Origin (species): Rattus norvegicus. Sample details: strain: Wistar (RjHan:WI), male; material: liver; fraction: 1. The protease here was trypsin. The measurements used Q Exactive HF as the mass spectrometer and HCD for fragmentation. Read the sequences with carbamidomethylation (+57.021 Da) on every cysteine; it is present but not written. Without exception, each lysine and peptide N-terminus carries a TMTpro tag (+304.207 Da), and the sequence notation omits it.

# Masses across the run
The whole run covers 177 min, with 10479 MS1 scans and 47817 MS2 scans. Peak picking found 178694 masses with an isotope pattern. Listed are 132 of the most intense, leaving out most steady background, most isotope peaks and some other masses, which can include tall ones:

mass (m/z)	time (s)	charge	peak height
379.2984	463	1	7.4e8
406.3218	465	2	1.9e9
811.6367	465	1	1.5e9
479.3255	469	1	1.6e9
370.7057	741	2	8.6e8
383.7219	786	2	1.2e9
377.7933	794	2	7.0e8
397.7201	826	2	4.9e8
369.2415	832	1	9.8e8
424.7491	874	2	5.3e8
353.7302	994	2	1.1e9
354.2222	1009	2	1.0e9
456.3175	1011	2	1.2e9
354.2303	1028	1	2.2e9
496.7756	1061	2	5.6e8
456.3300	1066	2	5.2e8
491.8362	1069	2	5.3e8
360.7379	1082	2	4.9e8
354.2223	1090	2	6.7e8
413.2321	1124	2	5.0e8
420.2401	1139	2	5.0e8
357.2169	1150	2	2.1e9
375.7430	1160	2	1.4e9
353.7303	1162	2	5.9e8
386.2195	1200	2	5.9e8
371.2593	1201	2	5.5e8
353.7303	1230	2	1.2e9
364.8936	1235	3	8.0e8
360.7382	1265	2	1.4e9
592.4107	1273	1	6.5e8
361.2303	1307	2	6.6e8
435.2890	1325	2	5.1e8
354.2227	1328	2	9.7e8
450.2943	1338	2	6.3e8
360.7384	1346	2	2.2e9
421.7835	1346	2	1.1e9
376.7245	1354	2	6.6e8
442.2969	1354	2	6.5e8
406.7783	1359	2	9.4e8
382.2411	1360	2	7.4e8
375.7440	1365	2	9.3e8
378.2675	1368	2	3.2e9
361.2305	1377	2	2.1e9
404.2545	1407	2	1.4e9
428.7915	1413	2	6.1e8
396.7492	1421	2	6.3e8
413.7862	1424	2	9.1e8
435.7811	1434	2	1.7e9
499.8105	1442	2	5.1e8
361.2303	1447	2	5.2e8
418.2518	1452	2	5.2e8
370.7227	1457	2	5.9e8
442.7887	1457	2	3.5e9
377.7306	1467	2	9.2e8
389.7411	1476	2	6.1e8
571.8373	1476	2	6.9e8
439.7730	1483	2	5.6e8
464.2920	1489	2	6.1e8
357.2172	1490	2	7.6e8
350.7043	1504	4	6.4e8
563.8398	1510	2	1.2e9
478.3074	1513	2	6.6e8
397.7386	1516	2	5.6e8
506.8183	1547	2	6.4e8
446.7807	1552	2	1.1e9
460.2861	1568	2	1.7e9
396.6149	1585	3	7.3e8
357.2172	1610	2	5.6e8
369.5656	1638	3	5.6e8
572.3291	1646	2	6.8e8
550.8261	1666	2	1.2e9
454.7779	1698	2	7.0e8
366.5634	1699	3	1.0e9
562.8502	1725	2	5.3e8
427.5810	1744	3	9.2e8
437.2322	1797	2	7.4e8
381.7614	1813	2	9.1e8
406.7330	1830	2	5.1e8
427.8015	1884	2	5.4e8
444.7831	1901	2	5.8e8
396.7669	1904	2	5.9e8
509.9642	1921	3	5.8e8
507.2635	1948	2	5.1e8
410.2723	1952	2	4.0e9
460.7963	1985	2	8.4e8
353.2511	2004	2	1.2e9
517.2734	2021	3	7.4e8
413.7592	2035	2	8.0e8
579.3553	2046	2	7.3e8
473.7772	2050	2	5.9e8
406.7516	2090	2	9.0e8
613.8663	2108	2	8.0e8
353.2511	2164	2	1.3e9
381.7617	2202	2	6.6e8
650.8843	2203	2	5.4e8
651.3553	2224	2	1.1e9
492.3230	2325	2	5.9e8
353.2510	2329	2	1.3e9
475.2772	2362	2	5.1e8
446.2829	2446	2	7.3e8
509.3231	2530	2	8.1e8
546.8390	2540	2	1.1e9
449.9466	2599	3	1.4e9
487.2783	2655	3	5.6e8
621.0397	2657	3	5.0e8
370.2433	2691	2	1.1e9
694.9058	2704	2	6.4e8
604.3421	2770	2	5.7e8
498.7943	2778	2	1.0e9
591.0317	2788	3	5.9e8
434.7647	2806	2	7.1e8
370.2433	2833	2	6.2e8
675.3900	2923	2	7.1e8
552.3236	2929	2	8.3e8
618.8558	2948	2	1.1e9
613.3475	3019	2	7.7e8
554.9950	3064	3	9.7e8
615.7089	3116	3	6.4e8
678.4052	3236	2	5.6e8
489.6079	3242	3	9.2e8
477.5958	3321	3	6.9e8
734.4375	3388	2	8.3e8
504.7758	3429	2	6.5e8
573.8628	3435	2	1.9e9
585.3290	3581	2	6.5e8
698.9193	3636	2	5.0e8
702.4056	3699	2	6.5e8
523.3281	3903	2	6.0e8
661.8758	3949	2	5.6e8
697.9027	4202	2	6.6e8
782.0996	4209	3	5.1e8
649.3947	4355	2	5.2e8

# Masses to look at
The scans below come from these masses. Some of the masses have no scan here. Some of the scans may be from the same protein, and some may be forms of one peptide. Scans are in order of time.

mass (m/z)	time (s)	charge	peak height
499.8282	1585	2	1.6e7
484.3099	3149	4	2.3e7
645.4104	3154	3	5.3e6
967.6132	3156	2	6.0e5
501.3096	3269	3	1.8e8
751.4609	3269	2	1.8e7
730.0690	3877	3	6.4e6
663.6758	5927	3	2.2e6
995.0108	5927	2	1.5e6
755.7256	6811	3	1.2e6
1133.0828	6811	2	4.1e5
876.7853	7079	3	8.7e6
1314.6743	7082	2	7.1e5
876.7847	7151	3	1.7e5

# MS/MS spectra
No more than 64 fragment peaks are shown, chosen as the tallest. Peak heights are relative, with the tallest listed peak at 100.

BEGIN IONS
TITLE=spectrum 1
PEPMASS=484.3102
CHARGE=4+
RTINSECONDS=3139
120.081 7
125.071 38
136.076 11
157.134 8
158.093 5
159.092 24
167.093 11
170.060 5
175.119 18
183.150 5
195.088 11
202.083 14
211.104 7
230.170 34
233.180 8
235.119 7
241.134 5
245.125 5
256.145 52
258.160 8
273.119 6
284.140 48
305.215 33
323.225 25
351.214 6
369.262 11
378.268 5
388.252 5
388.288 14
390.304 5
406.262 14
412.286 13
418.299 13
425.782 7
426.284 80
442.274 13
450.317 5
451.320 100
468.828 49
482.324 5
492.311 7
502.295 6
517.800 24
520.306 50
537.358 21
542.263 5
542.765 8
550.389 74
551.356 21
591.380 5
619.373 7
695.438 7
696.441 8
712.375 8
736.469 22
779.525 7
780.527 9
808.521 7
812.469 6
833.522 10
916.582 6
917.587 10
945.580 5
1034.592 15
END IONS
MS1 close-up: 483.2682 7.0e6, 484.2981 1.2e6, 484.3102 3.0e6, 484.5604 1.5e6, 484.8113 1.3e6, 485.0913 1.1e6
Assignments:
451.32  y1 +K
550.39  y2 +V
736.47  y3 +W
833.52  y4 +P
369.26  b1++ +K
426.28  b2++ +N
551.36  b4++ +IH
159.09  imm. W
305.22  intact tag
Peptide matches:
  KNIHPWVK 0.99
Source protein: Carbamoyl-phosphate synthase [ammonia], mitochondrial (Cps1, P07756)

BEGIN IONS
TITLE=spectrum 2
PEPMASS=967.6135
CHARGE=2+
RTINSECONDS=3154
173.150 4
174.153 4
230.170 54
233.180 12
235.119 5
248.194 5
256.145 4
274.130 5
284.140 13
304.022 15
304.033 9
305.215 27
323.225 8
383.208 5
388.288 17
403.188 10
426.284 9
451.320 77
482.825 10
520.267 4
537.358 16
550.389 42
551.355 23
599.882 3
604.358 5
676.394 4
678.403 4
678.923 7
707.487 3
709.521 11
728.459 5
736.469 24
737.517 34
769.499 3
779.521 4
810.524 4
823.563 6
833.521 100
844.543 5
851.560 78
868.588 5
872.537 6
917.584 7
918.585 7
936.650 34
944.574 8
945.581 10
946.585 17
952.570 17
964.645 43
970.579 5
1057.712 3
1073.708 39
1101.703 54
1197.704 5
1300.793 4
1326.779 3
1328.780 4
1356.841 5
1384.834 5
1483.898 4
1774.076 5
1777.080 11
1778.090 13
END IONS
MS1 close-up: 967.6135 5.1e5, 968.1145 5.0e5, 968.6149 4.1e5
The same neutral mass as scan 1, at another charge and at about the same time. The peaks in common include that scan's b4++, y1, y2, y3 and y4.
Assignments:
451.32  y1 +K
550.39  y2 +V
736.47  y3 +W
833.52  y4 +P
970.58  y5 +H
1197.70  y7 +NI
737.52  b1 +K
851.56  b2 +N
964.65  b3 +I
1101.70  b4 +H
551.36  b4++
599.88  b5++ +P
1384.83  b6 +W
1483.90  b7 +V
709.52  a1
823.56  a2
936.65  a3
1073.71  a4
1356.84  a6
235.12  internal HP
256.15  internal PW-CO
284.14  internal PW
383.21  internal PWV
520.27  internal HPWV
305.22  intact tag
Peptide matches:
  KNIHPWVK 0.99
Source protein: Carbamoyl-phosphate synthase [ammonia], mitochondrial (Cps1, P07756)

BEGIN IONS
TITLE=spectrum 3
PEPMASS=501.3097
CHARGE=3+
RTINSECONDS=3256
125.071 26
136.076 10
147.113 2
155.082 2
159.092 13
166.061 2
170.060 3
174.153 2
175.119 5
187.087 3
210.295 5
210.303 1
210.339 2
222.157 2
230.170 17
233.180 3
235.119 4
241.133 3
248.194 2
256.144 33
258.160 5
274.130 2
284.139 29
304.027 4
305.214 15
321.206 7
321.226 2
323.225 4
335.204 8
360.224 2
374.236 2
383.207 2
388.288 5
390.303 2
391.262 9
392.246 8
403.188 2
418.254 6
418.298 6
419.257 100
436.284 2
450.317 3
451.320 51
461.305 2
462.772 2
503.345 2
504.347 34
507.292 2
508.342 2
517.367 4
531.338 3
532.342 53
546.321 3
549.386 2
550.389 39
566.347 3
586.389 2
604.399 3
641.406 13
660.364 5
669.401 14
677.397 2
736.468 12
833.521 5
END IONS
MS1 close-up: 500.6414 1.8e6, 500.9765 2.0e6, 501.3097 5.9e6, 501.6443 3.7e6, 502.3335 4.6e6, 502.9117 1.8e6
Against scan 1, this peptide measures about 432.30 Da lighter. Shared peaks include that scan's y1, y2, y3 and y4. Moved by the same mass, divided by the ion's charge: scan 1's b4++ to 335.20 (b3++ here).
Assignments:
451.32  y1 +K
550.39  y2 +V
736.47  y3 +W
833.52  y4 +P
419.26  b1 +N
532.34  b2 +I
669.40  b3 +H
335.20  b3++
360.22  y3-NH3++
391.26  a1
504.35  a2
641.41  a3
235.12  internal HP
256.14  internal PW-CO
284.14  internal PW
383.21  internal PWV
159.09  imm. W
305.21  intact tag
Peptide matches:
  NIHPWVK 0.99
Source protein: Carbamoyl-phosphate synthase [ammonia], mitochondrial (Cps1, P07756)

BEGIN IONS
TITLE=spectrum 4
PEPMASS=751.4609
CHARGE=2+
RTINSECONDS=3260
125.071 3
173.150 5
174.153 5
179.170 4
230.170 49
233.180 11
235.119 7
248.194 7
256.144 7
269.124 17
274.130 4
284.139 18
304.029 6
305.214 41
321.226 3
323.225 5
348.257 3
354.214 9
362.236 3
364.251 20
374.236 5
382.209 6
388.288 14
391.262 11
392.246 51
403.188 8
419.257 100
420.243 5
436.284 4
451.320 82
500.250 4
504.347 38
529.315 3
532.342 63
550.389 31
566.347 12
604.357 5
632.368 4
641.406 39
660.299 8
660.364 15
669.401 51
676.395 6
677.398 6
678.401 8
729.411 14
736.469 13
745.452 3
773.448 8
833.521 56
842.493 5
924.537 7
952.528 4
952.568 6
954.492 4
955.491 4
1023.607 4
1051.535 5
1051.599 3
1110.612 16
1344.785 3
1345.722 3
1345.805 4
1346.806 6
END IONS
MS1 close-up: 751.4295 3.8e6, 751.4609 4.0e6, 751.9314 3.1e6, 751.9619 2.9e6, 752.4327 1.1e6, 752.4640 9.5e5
Same neutral mass as scan 3, at another charge and at about the same time. The peaks in common include that scan's b1, b2, b3, y1, y2, y3 and y4.
Assignments:
451.32  y1 +K
550.39  y2 +V
736.47  y3 +W
833.52  y4 +P
419.26  b1 +N
532.34  b2 +I
669.40  b3 +H
952.53  b5 +PW
1051.60  b6 +V
391.26  a1
504.35  a2
641.41  a3
924.54  a5
1023.61  a6
235.12  internal HP
256.14  internal PW-CO
284.14  internal PW
305.21  intact tag
Peptide matches:
  NIHPWVK 0.99
Source protein: Carbamoyl-phosphate synthase [ammonia], mitochondrial (Cps1, P07756)

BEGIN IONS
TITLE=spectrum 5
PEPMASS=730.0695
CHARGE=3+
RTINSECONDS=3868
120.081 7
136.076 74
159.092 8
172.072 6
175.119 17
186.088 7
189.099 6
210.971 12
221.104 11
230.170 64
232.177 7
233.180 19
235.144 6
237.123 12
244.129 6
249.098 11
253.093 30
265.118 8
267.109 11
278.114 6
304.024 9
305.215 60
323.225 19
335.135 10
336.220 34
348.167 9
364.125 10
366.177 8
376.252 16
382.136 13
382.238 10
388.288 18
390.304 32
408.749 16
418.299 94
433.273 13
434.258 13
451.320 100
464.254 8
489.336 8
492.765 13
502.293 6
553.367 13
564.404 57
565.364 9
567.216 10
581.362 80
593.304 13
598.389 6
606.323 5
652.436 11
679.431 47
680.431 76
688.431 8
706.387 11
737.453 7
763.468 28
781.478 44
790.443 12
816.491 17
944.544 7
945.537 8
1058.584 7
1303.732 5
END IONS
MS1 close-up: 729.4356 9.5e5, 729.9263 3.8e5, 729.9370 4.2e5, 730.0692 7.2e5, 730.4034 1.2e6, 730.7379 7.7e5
Assignments:
451.32  y1 +K
564.40  y2 +I
679.43  y3 +D
816.49  y4 +H
408.75  y4++
945.54  y5 +E
418.30  b1 +L
581.36  b2 +Y
680.43  b3 +V
781.48  b4 +T
944.54  b5 +Y
1058.58  b6 +N
763.47  b4-H2O
390.30  a1
553.37  a2
652.44  a3
172.07  internal NG
186.09  internal GQ
237.12  internal TY-CO
249.10  internal EH-H2O
253.09  internal HD
265.12  internal TY
267.11  internal EH
278.11  internal YN
335.14  internal YNG
364.13  internal EHD-H2O
366.18  internal HDI
382.14  internal EHD
136.08  imm. Y
305.22  intact tag
Peptide matches:
  LYVTYNGQEHDIK 0.99
Source protein: Carbamoyl-phosphate synthase [ammonia], mitochondrial (Cps1, P07756)

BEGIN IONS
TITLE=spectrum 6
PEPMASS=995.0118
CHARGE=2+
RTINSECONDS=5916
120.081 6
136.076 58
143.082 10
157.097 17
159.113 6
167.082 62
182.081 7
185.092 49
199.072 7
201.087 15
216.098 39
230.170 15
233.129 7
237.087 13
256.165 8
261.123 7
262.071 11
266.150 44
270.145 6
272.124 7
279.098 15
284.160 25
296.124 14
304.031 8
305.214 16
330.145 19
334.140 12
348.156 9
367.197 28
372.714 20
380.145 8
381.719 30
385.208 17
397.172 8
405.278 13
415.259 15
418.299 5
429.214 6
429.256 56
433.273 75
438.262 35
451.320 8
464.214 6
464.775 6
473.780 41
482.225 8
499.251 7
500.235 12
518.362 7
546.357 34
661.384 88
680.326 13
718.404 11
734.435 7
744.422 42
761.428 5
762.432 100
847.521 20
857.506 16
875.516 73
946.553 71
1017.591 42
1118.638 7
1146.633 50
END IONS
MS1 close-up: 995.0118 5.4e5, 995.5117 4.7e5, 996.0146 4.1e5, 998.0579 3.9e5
Assignments:
182.08  y1 +Y
296.12  y2 +N
397.17  y3 +T
680.33  y6 +PSV
433.27  b1 +Q
546.36  b2 +I
661.38  b3 +D
762.43  b4 +T
875.52  b5 +L
946.55  b6 +A
1017.59  b7 +A
1146.63  b8 +E
279.10  y2-NH3
380.15  y3-NH3
744.42  b4-H2O
857.51  b5-H2O
405.28  a1
518.36  a2
734.44  a4
847.52  a5
1118.64  a8
143.08  internal AA
157.10  internal PS-CO
167.08  internal PS-H2O
185.09  internal PS
201.09  internal AE
216.10  internal TN
233.13  internal YP-CO
256.17  internal LAA
261.12  internal YP
266.15  internal PSV-H2O
272.12  internal AAE
284.16  internal PSV
330.15  internal YPS-H2O
348.16  internal YPS
385.21  internal LAAE
499.25  internal PSVTN
136.08  imm. Y
305.21  intact tag
Peptide matches:
  QIDTLAAEYPSVTNY 0.99
Source protein: Carbamoyl-phosphate synthase [ammonia], mitochondrial (Cps1, P07756)

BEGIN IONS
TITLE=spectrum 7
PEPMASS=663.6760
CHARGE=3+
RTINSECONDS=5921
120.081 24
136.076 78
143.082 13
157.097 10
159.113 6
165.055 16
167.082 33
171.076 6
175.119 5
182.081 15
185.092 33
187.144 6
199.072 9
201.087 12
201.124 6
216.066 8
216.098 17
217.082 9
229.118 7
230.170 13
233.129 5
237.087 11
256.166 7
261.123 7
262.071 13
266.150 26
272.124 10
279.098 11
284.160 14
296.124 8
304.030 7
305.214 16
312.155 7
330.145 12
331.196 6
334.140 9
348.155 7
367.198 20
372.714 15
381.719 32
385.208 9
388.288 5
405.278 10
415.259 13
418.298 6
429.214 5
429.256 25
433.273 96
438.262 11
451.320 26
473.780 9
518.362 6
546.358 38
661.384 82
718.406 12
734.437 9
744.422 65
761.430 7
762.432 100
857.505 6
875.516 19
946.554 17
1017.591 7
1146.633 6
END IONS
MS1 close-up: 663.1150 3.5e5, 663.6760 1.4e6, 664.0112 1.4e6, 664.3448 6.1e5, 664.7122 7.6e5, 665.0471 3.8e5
The same neutral mass as scan 6, at another charge and at about the same time. Shared peaks include scan 6's b3, b4, b5, b6, b7, b8, y1 and y2.
Assignments:
182.08  y1 +Y
296.12  y2 +N
433.27  b1 +Q
546.36  b2 +I
661.38  b3 +D
762.43  b4 +T
875.52  b5 +L
946.55  b6 +A
1017.59  b7 +A
1146.63  b8 +E
279.10  y2-NH3
744.42  b4-H2O
857.51  b5-H2O
405.28  a1
518.36  a2
734.44  a4
143.08  internal AA
157.10  internal PS-CO
167.08  internal PS-H2O
185.09  internal PS
199.07  internal DT-H2O
201.09  internal AE
201.12  internal VT
216.10  internal TN
217.08  internal DT
229.12  internal ID
233.13  internal YP-CO
256.17  internal LAA
261.12  internal YP
266.15  internal PSV-H2O
272.12  internal AAE
284.16  internal PSV
330.15  internal YPS-H2O
348.16  internal YPS
385.21  internal LAAE
136.08  imm. Y
305.21  intact tag
Peptide matches:
  QIDTLAAEYPSVTNY 0.99
Source protein: Carbamoyl-phosphate synthase [ammonia], mitochondrial (Cps1, P07756)

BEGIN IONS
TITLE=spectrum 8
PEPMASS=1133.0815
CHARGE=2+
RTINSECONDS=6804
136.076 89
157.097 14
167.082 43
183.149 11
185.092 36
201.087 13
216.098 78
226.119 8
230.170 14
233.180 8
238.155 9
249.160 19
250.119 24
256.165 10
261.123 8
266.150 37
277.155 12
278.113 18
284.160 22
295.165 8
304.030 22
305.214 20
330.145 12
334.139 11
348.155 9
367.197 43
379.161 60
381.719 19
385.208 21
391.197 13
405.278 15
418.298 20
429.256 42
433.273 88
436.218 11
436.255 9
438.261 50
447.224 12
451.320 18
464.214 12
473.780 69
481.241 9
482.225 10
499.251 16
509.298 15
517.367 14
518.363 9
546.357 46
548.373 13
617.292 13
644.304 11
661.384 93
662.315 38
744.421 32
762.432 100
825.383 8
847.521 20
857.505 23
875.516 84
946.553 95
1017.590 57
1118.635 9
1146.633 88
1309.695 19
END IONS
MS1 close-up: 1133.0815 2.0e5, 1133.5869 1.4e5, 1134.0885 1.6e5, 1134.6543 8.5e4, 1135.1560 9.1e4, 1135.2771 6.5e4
Compared with scan 6, this peptide measures about 276.14 Da heavier. Shared peaks include that scan's b1, b2, b3, b4, b5, b6, b7 and b8.
Assignments:
295.17  y2 +LY
433.27  b1 +Q
546.36  b2 +I
661.38  b3 +D
762.43  b4 +T
875.52  b5 +L
946.55  b6 +A
1017.59  b7 +A
1146.63  b8 +E
1309.70  b9 +Y
277.16  y2-H2O
744.42  b4-H2O
857.51  b5-H2O
405.28  a1
518.36  a2
847.52  a5
1118.64  a8
157.10  internal PS-CO
167.08  internal PS-H2O
185.09  internal PS
201.09  internal AE
216.10  internal TN
250.12  internal NY-CO
256.17  internal LAA
261.12  internal YP
266.15  internal PSV-H2O
278.11  internal NY
284.16  internal PSV
330.15  internal YPS-H2O
348.16  internal YPS
379.16  internal TNY
385.21  internal LAAE
391.20  internal NYL
447.22  internal YPSV
499.25  internal PSVTN
662.32  internal PSVTNY
136.08  imm. Y
305.21  intact tag
Peptide matches:
  QIDTLAAEYPSVTNYLY 0.99
Source protein: Carbamoyl-phosphate synthase [ammonia], mitochondrial (Cps1, P07756)

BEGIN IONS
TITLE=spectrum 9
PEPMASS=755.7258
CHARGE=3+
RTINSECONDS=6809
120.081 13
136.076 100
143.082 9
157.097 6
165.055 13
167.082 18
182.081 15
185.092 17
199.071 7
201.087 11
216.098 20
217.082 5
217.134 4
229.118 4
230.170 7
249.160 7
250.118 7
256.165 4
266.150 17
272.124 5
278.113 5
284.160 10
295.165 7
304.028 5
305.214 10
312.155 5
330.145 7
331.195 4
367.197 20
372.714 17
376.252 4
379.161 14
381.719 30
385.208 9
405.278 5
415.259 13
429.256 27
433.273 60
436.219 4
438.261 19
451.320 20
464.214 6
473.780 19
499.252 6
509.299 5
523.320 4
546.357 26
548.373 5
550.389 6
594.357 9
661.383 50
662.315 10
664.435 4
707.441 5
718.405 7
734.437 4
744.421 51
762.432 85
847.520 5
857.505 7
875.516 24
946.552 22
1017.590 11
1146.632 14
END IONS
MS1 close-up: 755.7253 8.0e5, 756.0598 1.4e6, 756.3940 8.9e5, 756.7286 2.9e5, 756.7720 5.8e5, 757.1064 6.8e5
Same neutral mass as scan 8, at another charge and at about the same time. Recurring here: scan 8's b2, b3, b4, b5, b6, b7, b8 and y2.
Assignments:
182.08  y1 +Y
295.17  y2 +L
433.27  b1 +Q
546.36  b2 +I
661.38  b3 +D
762.43  b4 +T
875.52  b5 +L
946.55  b6 +A
1017.59  b7 +A
1146.63  b8 +E
744.42  b4-H2O
857.51  b5-H2O
405.28  a1
734.44  a4
847.52  a5
143.08  internal AA
157.10  internal PS-CO
167.08  internal PS-H2O
185.09  internal PS
199.07  internal DT-H2O
201.09  internal AE
216.10  internal TN
217.08  internal DT
229.12  internal ID
250.12  internal NY-CO
256.17  internal LAA
266.15  internal PSV-H2O
272.12  internal AAE
278.11  internal NY
284.16  internal PSV
379.16  internal TNY
385.21  internal LAAE
499.25  internal PSVTN
662.32  internal PSVTNY
136.08  imm. Y
305.21  intact tag
Peptide matches:
  QIDTLAAEYPSVTNYLY 0.99
Source protein: Carbamoyl-phosphate synthase [ammonia], mitochondrial (Cps1, P07756)

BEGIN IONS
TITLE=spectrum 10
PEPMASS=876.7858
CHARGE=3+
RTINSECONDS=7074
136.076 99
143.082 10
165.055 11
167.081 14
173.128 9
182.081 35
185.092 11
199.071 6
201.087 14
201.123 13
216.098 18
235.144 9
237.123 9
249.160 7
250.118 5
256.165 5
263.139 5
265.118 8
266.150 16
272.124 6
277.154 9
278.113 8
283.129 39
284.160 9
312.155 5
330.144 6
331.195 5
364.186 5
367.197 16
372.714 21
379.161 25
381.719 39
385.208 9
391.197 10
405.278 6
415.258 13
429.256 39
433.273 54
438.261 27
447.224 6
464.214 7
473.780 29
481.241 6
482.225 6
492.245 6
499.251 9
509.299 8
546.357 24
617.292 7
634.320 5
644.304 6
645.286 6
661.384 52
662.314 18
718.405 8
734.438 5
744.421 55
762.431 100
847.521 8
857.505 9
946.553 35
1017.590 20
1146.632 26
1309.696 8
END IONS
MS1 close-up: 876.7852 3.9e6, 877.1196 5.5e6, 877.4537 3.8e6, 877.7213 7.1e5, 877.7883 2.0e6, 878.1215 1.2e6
Relative to scan 9, the neutral mass is about 363.18 Da heavier. Shared peaks include that scan's b1, b2, b3, b4, b6, b7, b8 and y1.
Assignments:
182.08  y1 +Y
283.13  y2 +T
433.27  b1 +Q
546.36  b2 +I
661.38  b3 +D
762.43  b4 +T
946.55  b6 +LA
1017.59  b7 +A
1146.63  b8 +E
1309.70  b9 +Y
265.12  y2-H2O
364.19  y3-H2O
744.42  b4-H2O
857.51  b5-H2O
405.28  a1
734.44  a4
143.08  internal AA
167.08  internal PS-H2O
173.13  internal VT-CO
185.09  internal PS
201.09  internal AE
201.12  internal VT
216.10  internal TN
235.14  internal YV-CO
249.16  internal YL-CO
250.12  internal NY-CO
256.17  internal LAA
263.14  internal YV
266.15  internal PSV-H2O
272.12  internal AAE
277.15  internal YL
278.11  internal NY
284.16  internal PSV
379.16  internal TNY
385.21  internal LAAE
391.20  internal NYL
447.22  internal YPSV
492.25  internal TNYL
499.25  internal PSVTN
662.31  internal PSVTNY
136.08  imm. Y
Peptide matches:
  QIDTLAAEYPSVTNYLYVTY 0.99
Source protein: Carbamoyl-phosphate synthase [ammonia], mitochondrial (Cps1, P07756)

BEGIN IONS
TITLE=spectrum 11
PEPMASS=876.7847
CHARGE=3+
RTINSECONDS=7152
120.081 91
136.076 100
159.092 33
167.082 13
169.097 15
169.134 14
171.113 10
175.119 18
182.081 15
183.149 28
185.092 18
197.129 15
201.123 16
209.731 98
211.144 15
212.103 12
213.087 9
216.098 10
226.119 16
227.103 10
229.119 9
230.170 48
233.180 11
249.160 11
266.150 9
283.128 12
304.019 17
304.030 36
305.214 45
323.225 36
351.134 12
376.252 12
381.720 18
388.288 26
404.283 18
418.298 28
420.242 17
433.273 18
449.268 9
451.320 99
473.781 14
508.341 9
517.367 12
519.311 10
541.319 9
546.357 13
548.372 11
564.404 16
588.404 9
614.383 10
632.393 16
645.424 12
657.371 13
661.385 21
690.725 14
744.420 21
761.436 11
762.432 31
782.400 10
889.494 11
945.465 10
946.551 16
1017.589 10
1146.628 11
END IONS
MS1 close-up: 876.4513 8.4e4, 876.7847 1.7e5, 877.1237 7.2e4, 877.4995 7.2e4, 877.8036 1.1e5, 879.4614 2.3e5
Same precursor as scan 10. Shared peaks include that scan's b2, b3, b4, b6, b7, b8, y1 and y2.
Assignments:
182.08  y1 +Y
283.13  y2 +T
433.27  b1 +Q
546.36  b2 +I
661.39  b3 +D
762.43  b4 +T
946.55  b6 +LA
1017.59  b7 +A
1146.63  b8 +E
744.42  b4-H2O
136.08  imm. Y
305.21  intact tag
Peptide matches:
  QIDTLAAEYPSVTNYLYVTY 0.90
Source protein: Carbamoyl-phosphate synthase [ammonia], mitochondrial (Cps1, P07756)

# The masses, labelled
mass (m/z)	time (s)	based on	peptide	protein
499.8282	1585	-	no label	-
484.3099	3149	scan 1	KNIHPWVK	Cps1
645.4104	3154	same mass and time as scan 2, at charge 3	KNIHPWVK	Cps1
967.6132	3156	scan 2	KNIHPWVK	Cps1
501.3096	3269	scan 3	NIHPWVK	Cps1
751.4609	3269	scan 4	NIHPWVK	Cps1
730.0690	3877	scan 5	LYVTYNGQEHDIK	Cps1
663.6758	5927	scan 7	QIDTLAAEYPSVTNY	Cps1
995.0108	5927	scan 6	QIDTLAAEYPSVTNY	Cps1
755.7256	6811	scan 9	QIDTLAAEYPSVTNYLY	Cps1
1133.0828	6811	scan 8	QIDTLAAEYPSVTNYLY	Cps1
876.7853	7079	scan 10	QIDTLAAEYPSVTNYLYVTY	Cps1
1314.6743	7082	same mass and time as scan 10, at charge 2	QIDTLAAEYPSVTNYLYVTY	Cps1
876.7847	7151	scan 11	QIDTLAAEYPSVTNYLYVTY	Cps1

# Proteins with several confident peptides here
- Scans 1, 2, 3, 4, 5, 6, 7, 8, 9, 10 and 11: 6 peptides of Carbamoyl-phosphate synthase [ammonia], mitochondrial (Cps1, P07756). These scans cover residues 935-970 of its 1500 residues.